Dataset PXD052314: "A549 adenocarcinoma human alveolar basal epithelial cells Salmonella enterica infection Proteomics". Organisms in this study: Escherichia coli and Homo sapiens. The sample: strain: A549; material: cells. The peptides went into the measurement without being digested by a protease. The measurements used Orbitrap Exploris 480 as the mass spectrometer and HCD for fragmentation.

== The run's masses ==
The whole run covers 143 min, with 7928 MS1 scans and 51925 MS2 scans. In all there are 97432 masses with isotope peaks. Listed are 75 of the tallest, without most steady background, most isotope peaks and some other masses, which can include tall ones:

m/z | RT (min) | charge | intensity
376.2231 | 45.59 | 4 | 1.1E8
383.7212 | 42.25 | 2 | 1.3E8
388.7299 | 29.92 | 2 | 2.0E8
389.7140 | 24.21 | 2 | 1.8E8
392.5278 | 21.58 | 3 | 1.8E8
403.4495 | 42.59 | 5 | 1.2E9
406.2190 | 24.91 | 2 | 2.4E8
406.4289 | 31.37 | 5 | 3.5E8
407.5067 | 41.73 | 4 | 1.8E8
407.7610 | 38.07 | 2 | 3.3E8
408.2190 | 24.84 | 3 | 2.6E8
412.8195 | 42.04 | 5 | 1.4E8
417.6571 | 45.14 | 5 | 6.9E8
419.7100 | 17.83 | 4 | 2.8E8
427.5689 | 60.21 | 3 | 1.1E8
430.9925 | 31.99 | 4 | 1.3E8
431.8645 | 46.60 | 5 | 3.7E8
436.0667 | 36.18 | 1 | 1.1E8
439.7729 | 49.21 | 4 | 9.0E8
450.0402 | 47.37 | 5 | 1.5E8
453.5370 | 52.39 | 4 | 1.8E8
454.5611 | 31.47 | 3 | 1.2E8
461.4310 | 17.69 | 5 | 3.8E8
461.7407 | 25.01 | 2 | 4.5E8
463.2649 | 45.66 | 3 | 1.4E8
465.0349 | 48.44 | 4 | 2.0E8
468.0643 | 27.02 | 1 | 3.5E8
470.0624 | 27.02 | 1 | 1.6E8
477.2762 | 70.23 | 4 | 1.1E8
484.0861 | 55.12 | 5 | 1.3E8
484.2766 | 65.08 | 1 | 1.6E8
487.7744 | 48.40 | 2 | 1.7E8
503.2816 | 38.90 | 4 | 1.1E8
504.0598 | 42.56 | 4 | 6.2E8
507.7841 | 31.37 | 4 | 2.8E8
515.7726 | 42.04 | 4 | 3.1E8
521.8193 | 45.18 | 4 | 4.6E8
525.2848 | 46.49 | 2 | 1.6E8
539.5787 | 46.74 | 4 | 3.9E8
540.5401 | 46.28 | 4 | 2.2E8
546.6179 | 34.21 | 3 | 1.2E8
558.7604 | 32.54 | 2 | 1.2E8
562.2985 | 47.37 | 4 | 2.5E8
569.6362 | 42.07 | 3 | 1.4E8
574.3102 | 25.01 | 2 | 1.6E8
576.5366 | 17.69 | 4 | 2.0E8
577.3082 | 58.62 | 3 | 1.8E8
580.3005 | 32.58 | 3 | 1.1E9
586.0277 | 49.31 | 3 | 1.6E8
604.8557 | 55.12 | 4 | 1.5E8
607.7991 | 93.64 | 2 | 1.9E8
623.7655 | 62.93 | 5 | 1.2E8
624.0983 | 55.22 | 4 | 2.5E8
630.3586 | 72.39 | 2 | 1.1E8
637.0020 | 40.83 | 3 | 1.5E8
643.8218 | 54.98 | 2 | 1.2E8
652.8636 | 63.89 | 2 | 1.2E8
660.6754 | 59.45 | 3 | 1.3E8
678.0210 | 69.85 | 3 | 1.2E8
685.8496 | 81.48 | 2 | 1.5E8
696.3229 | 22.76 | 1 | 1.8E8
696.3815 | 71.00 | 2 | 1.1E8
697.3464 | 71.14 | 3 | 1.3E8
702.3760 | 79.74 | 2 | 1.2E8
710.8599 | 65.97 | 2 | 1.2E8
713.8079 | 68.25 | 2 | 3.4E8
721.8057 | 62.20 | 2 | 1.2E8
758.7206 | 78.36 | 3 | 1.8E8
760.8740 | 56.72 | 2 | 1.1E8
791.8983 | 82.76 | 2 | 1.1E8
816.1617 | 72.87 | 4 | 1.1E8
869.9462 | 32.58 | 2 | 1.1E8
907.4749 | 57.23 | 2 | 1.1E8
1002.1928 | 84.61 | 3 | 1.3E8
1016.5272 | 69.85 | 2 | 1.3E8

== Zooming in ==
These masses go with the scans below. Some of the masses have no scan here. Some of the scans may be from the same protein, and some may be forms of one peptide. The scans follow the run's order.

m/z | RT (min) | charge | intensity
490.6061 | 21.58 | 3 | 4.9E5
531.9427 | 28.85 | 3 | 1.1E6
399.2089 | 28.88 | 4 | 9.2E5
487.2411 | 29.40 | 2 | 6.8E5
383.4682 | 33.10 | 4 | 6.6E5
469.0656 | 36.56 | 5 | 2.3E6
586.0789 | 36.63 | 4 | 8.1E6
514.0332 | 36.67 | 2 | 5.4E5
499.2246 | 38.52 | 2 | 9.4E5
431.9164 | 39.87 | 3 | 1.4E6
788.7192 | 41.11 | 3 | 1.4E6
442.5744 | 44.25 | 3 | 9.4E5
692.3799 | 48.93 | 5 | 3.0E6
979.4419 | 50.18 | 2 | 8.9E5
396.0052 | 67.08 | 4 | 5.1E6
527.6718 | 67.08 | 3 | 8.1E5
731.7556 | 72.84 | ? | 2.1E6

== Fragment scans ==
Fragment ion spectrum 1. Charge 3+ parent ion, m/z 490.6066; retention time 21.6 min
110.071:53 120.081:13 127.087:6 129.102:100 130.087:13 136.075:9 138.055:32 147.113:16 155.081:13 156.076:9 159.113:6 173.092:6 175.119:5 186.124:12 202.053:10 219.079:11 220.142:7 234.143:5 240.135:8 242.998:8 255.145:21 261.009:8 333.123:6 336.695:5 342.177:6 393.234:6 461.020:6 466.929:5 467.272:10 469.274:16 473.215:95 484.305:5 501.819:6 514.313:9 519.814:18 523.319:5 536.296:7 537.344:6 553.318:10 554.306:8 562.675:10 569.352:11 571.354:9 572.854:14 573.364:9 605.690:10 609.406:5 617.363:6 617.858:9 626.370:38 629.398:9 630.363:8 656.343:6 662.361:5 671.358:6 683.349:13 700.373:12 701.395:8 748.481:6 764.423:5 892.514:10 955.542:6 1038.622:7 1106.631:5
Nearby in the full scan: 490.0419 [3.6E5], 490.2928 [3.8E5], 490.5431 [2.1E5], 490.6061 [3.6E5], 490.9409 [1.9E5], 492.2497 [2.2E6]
Putative peptide: no confident match

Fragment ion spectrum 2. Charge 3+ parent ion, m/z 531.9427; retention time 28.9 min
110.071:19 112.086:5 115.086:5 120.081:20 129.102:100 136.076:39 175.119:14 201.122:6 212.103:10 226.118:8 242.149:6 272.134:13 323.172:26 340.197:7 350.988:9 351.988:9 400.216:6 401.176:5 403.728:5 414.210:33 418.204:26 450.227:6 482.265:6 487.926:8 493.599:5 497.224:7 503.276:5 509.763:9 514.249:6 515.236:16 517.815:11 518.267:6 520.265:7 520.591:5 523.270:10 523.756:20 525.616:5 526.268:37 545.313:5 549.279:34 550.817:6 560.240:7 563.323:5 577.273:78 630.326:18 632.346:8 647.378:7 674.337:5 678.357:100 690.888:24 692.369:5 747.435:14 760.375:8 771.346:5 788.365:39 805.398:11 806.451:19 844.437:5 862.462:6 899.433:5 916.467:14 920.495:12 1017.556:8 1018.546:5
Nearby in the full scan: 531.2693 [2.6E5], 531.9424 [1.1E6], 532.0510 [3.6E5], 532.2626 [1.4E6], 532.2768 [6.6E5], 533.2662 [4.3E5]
Putative peptide: REQYPNKFIQRD
Probability: 99%
Protein: Cytosolic purine 5'-nucleotidase (NT5C2, P49902)
Fragment matches:
y3 418.204
y5 678.357
y6 806.451
y6 2+ 403.728
y7 920.495
y8 1017.556
b3 414.210
b4 577.273
b6 788.365
b7 916.467
y2-H2O 272.134
y3-NH3 401.176
b4-NH3 560.240
b6-NH3 771.346
b7-NH3 899.433
b7-NH3 2+ 450.227
b8-H2O 2+ 523.270
b8-NH3 2+ 523.756
a4 549.279
a6 760.375
parent-NH3 3+ 526.268
int PN 212.103
int IQ 242.149
int PNK 340.197
immonium R-NH3 112.086
immonium F 120.081
immonium Y 136.076

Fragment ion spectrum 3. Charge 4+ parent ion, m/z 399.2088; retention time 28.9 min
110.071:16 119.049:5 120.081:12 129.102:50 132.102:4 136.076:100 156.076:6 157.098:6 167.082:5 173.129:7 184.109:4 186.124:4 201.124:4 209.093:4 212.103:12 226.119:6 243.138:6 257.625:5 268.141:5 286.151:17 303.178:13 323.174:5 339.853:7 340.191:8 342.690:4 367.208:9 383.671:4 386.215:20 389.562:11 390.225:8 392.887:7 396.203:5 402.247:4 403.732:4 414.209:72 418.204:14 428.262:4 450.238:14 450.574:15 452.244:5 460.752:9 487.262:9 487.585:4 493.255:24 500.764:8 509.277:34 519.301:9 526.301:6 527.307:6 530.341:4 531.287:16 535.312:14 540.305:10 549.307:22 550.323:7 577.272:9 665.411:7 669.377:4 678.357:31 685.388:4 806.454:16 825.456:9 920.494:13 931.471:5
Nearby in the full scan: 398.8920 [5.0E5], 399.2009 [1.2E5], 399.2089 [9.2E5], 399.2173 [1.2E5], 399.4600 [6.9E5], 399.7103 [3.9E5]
The same neutral mass as scan 2, at another charge and at about the same time. Recurring here: that scan's b3, b4, y3, y5, y6, y6 2+ and y7.
Putative peptide: REQYPNKFIQRD
Probability: 99%
Protein: Cytosolic purine 5'-nucleotidase (NT5C2, P49902)
Fragment matches:
y3 418.204
y4 531.287
y5 678.357
y6 806.454
y6 2+ 403.732
y7 920.494
y7 2+ 460.752
y8 2+ 509.277
y8 3+ 339.853
b2 286.151
b3 414.209
b4 577.272
y8-NH3 2+ 500.764
b2-H2O 268.141
b3-H2O 396.203
a3 386.215
int PN-CO 184.109
int PN 212.103
immonium F 120.081
immonium Y 136.076
y8 3+ M+1 340.191

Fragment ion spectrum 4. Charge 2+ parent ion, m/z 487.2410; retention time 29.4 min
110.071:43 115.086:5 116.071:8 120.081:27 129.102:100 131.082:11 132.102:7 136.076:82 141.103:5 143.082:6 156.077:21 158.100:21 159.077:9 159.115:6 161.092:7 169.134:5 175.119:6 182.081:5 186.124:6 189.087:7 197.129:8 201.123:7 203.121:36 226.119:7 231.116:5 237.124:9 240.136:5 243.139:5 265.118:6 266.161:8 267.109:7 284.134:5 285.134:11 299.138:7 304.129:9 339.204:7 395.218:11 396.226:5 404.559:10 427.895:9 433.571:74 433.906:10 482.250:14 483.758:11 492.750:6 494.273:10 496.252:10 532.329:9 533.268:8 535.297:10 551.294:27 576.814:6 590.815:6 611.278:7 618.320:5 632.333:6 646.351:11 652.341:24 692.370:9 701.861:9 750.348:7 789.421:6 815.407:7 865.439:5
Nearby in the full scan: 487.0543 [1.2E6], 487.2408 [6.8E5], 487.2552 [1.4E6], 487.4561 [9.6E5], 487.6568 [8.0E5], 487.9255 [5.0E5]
Putative peptide: GTYTGPLQH
Probability: 99%
Protein: Cytosolic purine 5'-nucleotidase (NT5C2, P49902)
Fragment matches:
y1 156.077
y2 284.134
y4 494.273
y5 551.294
y6 652.341
y7 815.407
b2 159.077
y2-NH3 267.109
b3-H2O 304.129
a2 131.082
int PLQ 339.204
int GPLQ 396.226
immonium H 110.071
immonium Y 136.076

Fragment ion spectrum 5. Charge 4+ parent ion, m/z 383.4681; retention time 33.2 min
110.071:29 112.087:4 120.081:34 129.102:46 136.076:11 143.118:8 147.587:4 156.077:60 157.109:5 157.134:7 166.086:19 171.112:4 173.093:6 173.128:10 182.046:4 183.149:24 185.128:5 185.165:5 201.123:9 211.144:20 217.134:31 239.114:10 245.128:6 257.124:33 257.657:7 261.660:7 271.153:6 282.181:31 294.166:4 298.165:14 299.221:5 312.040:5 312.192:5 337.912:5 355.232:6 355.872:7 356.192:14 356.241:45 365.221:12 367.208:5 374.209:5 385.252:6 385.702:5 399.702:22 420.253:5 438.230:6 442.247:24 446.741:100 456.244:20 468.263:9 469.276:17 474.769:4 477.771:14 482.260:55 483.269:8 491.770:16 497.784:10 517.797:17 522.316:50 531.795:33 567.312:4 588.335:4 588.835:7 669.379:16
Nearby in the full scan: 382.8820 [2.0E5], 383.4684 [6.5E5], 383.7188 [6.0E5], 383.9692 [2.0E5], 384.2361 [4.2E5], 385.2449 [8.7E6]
Putative peptide: RHLDRVDAVLVTH
Probability: 99%
Protein: Microtubule-associated protein 1S (MAP1S, Q66K74)
Fragment matches:
y1 156.077
y2 257.124
y3 356.192
y4 469.276
b2 294.166
b2 2+ 147.587
b7 2+ 446.741
b7 3+ 298.165
b8 2+ 482.260
b9 2+ 531.795
b10 2+ 588.335
y2-H2O 239.114
b7-NH3 2+ 438.230
immonium H 110.071
immonium R-NH3 112.087

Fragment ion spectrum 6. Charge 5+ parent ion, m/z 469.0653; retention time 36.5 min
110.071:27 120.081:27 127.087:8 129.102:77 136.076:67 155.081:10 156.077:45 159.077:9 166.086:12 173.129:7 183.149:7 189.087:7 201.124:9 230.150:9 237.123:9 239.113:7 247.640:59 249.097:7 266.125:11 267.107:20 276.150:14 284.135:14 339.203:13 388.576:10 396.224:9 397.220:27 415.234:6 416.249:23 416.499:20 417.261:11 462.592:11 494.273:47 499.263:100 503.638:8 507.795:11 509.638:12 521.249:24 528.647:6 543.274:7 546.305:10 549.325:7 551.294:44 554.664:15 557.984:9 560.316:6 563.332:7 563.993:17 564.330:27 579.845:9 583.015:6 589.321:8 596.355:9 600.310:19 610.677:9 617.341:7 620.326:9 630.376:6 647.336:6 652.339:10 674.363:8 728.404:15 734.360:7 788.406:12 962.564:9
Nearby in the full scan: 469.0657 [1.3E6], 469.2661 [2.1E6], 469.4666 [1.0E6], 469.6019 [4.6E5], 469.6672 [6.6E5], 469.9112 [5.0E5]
Relative to scan 4, the neutral mass is about 1367.82 Da heavier. Recurring here: that scan's y1, y2, y4, y5 and y6.
Putative peptide: RQVDTKTGKLKIGTYTGPLQH
Probability: 99%
Protein: Cytosolic purine 5'-nucleotidase (NT5C2, P49902)
Fragment matches:
y1 156.077
y2 284.135
y3 397.220
y4 494.273
y4 2+ 247.640
y5 551.294
y5 2+ 276.150
y6 652.339
b4 499.263
b5 600.310
b6 728.404
b7 2+ 415.234
b10 2+ 564.330
b14 3+ 509.638
b15 3+ 563.993
y2-H2O 266.125
y2-NH3 267.107
int GP-CO 127.087
int GP 155.081
int TG 159.077
int TK 230.150
int PLQ 339.203
int GPLQ 396.224
immonium H 110.071
immonium Y 136.076
Likely also present: RLFEQNVQRSM, 3+, precursor 469.91. Ions: b3 417.261, y4 521.249, b4 546.305, b5 674.363, y6 734.360, b6 788.406

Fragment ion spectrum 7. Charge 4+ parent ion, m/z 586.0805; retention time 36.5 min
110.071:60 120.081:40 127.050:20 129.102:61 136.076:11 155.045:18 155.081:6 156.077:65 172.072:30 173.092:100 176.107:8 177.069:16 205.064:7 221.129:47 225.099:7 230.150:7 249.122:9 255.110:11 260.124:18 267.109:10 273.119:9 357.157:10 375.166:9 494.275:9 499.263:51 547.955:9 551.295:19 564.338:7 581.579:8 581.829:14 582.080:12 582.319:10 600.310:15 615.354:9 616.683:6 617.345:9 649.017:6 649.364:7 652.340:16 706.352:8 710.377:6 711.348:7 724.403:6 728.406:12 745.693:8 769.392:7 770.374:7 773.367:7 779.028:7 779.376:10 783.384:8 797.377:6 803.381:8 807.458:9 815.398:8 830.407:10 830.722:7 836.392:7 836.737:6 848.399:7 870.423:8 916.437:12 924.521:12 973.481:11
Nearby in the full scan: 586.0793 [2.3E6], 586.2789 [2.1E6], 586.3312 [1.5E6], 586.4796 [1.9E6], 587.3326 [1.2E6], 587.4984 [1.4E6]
Same neutral mass as scan 6, in a different charge state and at about the same time. The peaks in common include scan 6's b4, b5, b6, b10 2+, y1, y4, y5 and y6.
Putative peptide: RQVDTKTGKLKIGTYTGPLQH
Probability: 99%
Protein: Cytosolic purine 5'-nucleotidase (NT5C2, P49902)
Fragment matches:
y1 156.077
y4 494.275
y5 551.295
y6 652.340
y7 815.398
y9 973.481
y15 2+ 807.458
b4 499.263
b5 600.310
b6 728.406
b10 2+ 564.338
b17 2+ 924.521
b17 3+ 616.683
y2-NH3 267.109
parent-H2O 4+ 581.579
parent-NH3 4+ 581.829
immonium H 110.071
immonium Y 136.076
parent-NH3 4+ M+1 582.080

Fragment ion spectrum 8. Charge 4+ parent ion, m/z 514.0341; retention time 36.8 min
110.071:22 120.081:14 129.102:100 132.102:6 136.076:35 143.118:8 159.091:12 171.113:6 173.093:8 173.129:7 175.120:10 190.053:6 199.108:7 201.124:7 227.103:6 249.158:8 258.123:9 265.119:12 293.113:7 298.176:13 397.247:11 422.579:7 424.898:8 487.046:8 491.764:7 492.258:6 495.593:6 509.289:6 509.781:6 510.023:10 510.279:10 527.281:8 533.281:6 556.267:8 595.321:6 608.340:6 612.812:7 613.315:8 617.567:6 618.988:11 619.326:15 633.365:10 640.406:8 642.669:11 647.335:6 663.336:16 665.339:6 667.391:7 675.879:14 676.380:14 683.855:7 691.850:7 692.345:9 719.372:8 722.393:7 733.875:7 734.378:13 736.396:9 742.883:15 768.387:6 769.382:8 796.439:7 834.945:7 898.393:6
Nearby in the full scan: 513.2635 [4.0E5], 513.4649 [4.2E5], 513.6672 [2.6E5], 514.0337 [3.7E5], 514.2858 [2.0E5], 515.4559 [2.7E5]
Putative peptide: KAPVKFASSSSVQQVTFSR-[-0.9840]
Probability: 90%
Protein: Centrosome-associated protein ALMS1 (ALMS1, Q8TCU4)
Fragment matches:
y5 608.340
y6 736.396
y11 2+ 612.812
y13 2+ 691.850
b12 2+ 595.321
y4-NH3 492.258
y6-NH3 719.372
y12-H2O 2+ 647.335
parent-NH3 4+ 509.781
immonium F 120.081
y11 2+ M+1 613.315

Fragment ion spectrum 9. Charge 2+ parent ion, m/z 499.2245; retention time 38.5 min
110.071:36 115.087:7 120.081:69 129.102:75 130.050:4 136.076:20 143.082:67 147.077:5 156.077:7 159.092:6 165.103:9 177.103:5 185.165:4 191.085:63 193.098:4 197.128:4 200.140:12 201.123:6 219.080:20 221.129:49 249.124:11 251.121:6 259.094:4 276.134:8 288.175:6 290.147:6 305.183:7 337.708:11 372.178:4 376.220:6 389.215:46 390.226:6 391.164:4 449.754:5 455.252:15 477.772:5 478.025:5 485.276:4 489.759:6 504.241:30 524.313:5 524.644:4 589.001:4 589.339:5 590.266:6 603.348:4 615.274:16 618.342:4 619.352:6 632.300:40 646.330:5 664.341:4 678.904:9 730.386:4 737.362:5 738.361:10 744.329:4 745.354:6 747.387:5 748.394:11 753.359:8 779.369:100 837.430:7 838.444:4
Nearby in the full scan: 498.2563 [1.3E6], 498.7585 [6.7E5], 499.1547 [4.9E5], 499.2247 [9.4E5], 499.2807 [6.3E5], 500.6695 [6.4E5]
Putative peptide: SMFQDVRD
Probability: 98%
Protein: Cytosolic purine 5'-nucleotidase (NT5C2, P49902)
Fragment matches:
y2 290.147
y3 389.215
y4 504.241
y5 632.300
y6 779.369
b2 219.080
y5-NH3 615.274
a2 191.085
int FQ 276.134
int FQD 391.164
immonium F 120.081
Likely also present: TFEEIAKSA, 2+, precursor 498.26. Ions: b2 249.124, y3 305.183, y4 376.220, y6 618.342, y7 747.387

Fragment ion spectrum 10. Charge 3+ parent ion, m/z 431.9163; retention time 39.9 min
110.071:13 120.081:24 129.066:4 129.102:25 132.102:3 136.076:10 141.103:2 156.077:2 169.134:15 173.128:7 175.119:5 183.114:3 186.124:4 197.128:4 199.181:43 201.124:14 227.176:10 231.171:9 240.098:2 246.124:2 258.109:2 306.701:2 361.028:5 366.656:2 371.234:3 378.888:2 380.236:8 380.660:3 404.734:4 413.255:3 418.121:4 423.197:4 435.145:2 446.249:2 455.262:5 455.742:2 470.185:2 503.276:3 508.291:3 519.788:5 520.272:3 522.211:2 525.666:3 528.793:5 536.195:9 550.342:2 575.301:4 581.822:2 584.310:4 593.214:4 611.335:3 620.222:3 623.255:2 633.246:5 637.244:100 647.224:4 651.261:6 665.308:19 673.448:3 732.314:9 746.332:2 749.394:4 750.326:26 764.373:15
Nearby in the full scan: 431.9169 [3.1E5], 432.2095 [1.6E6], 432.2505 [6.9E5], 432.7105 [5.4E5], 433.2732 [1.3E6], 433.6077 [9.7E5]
Putative peptide: SRMKEVGKVFL
Probability: 80%
Competing matches: something else (confidence 20%)
Protein: Cytosolic purine 5'-nucleotidase (NT5C2, P49902), if the peptide is right
Fragment matches:
y1 132.102
b4 503.276
b9 2+ 508.291
b10 2+ 581.822
immonium F 120.081

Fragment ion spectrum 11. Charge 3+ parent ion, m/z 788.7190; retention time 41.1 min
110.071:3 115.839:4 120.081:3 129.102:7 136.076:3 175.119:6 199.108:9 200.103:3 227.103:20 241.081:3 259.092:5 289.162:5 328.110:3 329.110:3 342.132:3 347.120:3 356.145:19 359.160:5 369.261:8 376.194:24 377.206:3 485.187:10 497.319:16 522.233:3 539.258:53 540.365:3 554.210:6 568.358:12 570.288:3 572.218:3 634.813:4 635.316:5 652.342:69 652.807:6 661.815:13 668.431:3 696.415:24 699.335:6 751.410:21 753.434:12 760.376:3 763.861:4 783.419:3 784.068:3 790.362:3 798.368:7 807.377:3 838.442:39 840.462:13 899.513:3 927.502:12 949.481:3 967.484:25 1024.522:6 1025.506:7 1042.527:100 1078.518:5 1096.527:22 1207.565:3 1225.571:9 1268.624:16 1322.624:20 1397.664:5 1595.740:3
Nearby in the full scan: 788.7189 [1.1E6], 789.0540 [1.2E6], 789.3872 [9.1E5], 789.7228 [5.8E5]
Putative peptide: RVLQAQGSSDPEEESVLYSNR
Probability: 99%
Protein: Mitochondrial import receptor subunit TOM34 (TOMM34, Q15785)
Fragment matches:
y1 175.119
y2 289.162
y3 376.194
y4 539.258
y5 652.342
y6 751.410
y7 838.442
y8 967.484
y9 1096.527
y10 1225.571
y11 1322.624
y11 2+ 661.815
b3 369.261
b4 497.319
b5 568.358
b6 696.415
b7 753.434
b8 840.462
b9 927.502
b10 1042.527
b12 1268.624
b12 2+ 634.813
b13 1397.664
b13 2+ 699.335
b14 2+ 763.861
b15 2+ 807.377
y4-NH3 522.233
y5-NH3 635.316
y8-H2O 949.481
y9-H2O 1078.518
y10-H2O 1207.565
y11-H2O 2+ 652.807
b2-NH3 2+ 120.081
b10-H2O 1024.522
b10-NH3 1025.506
b15-H2O 1595.740
b15-H2O 2+ 798.368
a5 540.365
int PE-CO 199.108
int QA 200.103
int PE 227.103
int EE-H2O 241.081
int EE 259.092
int DPE 342.132
int GSSD 347.120
int PEE 356.145
int PEEE 485.187
int PEEES 572.218
immonium Y 136.076

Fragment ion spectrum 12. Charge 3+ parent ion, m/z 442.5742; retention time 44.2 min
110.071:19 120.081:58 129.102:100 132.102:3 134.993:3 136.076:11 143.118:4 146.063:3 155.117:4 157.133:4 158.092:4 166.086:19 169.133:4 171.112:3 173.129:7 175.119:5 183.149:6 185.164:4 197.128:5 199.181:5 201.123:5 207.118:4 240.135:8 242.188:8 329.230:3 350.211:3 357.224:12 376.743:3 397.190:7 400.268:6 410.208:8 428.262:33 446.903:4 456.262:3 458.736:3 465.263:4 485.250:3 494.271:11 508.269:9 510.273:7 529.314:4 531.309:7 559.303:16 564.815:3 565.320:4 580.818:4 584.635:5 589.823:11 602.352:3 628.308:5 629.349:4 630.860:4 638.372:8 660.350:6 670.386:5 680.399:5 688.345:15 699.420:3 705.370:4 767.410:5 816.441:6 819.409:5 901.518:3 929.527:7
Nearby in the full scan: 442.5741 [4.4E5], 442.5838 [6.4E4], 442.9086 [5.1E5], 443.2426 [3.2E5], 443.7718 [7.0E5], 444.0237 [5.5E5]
Putative peptide: RSLAMEKIKCF
Probability: 99%
Protein: Cytosolic purine 5'-nucleotidase (NT5C2, P49902)
Fragment matches:
y1 166.086
y3 397.190
y4 510.273
y5 638.372
y6 767.410
y8 2+ 485.250
b3 357.224
b4 428.262
b5 559.303
b6 688.345
b7 816.441
b8 929.527
b8 2+ 465.263
b9 2+ 529.314
b10 2+ 580.818
b8-H2O 2+ 456.262
a3 329.230
a4 400.268
a5 531.309
a6 660.350
immonium F 120.081

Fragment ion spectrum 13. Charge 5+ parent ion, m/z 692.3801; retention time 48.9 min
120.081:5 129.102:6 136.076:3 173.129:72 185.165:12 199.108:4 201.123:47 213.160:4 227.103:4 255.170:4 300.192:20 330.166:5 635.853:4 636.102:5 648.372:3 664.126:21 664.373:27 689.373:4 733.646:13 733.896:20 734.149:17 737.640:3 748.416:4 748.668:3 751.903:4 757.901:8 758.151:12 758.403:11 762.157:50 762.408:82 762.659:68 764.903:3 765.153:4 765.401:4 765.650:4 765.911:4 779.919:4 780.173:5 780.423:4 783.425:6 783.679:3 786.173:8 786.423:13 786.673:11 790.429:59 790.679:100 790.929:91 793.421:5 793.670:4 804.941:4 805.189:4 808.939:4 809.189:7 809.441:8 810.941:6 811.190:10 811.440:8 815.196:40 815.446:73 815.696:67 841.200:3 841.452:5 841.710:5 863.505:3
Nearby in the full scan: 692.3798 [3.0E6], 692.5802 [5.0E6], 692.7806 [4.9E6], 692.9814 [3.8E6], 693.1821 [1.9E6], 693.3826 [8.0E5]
Putative peptide: none found

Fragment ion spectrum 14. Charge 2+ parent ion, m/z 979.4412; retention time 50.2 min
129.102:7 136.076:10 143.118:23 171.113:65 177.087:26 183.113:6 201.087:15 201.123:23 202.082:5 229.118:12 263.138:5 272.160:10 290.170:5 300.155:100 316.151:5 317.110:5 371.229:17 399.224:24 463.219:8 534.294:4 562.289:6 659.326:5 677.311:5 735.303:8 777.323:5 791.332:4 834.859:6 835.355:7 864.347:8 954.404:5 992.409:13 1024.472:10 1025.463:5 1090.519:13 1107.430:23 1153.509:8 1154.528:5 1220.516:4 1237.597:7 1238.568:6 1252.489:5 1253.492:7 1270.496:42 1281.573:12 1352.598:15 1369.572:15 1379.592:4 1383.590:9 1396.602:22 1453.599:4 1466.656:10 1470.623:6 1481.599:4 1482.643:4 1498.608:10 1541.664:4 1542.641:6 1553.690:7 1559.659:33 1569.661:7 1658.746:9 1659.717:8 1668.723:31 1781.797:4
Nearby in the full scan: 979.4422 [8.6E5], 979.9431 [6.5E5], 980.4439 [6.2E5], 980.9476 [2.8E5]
Putative peptide: VAEVYDQERFDNSDLSA
Probability: 99%
Protein: Poly(U)-binding-splicing factor PUF60 (PUF60, Q9UHX1)
Fragment matches:
y2 177.087
y3 290.170
y9 1024.472
y10 1153.509
y11 1281.573
y12 1396.602
y13 1559.659
y14 1658.746
b2 171.113
b3 300.155
b4 399.224
b5 562.289
b6 677.311
b9 1090.519
b10 1237.597
b11 1352.598
b12 1466.656
b13 1553.690
b14 1668.723
b14 2+ 834.859
b15 1781.797
y13-H2O 1541.664
y13-NH3 1542.641
a2 143.118
a3 272.160
a4 371.229
a5 534.294
int LS-H2O 183.113
int AE 201.087
int LS 201.123
int NS 202.082
int EV 229.118
int VY 263.138
int SDL 316.151
int DNS 317.110
int AEVY 463.219
immonium Y 136.076
b14 2+ M+1 835.355

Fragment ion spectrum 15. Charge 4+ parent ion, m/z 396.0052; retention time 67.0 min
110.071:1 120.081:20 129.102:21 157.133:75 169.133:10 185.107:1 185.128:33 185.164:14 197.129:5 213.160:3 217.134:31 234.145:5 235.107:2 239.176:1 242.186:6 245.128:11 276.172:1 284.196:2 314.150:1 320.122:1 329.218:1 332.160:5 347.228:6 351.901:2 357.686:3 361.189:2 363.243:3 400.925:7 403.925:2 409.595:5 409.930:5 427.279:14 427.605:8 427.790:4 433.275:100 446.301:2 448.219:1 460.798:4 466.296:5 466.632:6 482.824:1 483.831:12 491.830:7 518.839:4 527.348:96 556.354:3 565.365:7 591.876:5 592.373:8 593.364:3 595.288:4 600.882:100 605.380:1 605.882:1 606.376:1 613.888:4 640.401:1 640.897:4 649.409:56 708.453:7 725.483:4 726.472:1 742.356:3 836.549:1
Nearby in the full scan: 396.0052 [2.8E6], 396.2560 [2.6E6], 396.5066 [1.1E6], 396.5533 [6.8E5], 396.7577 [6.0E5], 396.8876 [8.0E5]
Putative peptide: ALVPFSIKPLLRRA
Probability: 90%
Protein: Mitochondrial import receptor subunit TOM34 (TOMM34, Q15785)
Fragment matches:
y6 725.483
y6 2+ 363.243
y8 2+ 483.831
y9 2+ 527.348
y9 3+ 351.901
y10 2+ 600.882
y10 3+ 400.925
y11 2+ 649.409
y11 3+ 433.275
y12 3+ 466.296
b2 185.128
b3 284.196
y6-NH3 708.453
y7-NH3 836.549
y9-NH3 2+ 518.839
y10-H2O 2+ 591.876
y10-NH3 2+ 592.373
y11-H2O 2+ 640.401
y11-NH3 2+ 640.897
a2 157.133
int VP-CO 169.133
int LV-CO 185.164
int VP 197.129
int LV 213.160
int PF-CO 217.134
int FS 235.107
int IK 242.186
int PF 245.128
int PFS-H2O 314.150
int SIK 329.218
int PFS 332.160
immonium F 120.081
y12 3+ M+1 466.632

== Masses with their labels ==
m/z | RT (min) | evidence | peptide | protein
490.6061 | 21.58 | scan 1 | unlabelled | -
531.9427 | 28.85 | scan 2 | REQYPNKFIQRD | NT5C2
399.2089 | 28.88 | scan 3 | REQYPNKFIQRD | NT5C2
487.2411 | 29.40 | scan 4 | GTYTGPLQH | NT5C2
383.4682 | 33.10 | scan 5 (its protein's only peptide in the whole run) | RHLDRVDAVLVTH | MAP1S (rests on one peptide)
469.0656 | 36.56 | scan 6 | RQVDTKTGKLKIGTYTGPLQH | NT5C2
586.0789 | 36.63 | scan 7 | RQVDTKTGKLKIGTYTGPLQH | NT5C2
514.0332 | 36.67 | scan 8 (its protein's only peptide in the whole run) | KAPVKFASSSSVQQVTFSR-[-0.9840] | ALMS1 (rests on one peptide)
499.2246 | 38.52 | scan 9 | SMFQDVRD | NT5C2
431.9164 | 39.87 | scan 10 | SRMKEVGKVFL (uncertain) | NT5C2, if the peptide is right
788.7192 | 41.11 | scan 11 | RVLQAQGSSDPEEESVLYSNR | TOMM34
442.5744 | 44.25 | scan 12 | RSLAMEKIKCF | NT5C2
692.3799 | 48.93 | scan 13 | unlabelled | -
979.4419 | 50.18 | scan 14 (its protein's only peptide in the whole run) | VAEVYDQERFDNSDLSA | PUF60 (rests on one peptide)
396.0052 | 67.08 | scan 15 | ALVPFSIKPLLRRA | TOMM34
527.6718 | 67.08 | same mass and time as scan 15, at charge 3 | ALVPFSIKPLLRRA | TOMM34
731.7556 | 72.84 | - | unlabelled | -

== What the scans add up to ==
- Scans 2, 3, 4, 6, 7, 9 and 12: 5 peptides of Cytosolic purine 5'-nucleotidase (NT5C2, P49902). These scans cover residues 39-49, 134-145, 196-203 and 303-323 of its 561 residues. Scan 10 may belong here too.
- Scans 11 and 15: 2 peptides of Mitochondrial import receptor subunit TOM34 (TOMM34, Q15785). These scans cover residues 37-57 and 79-92 of its 309 residues.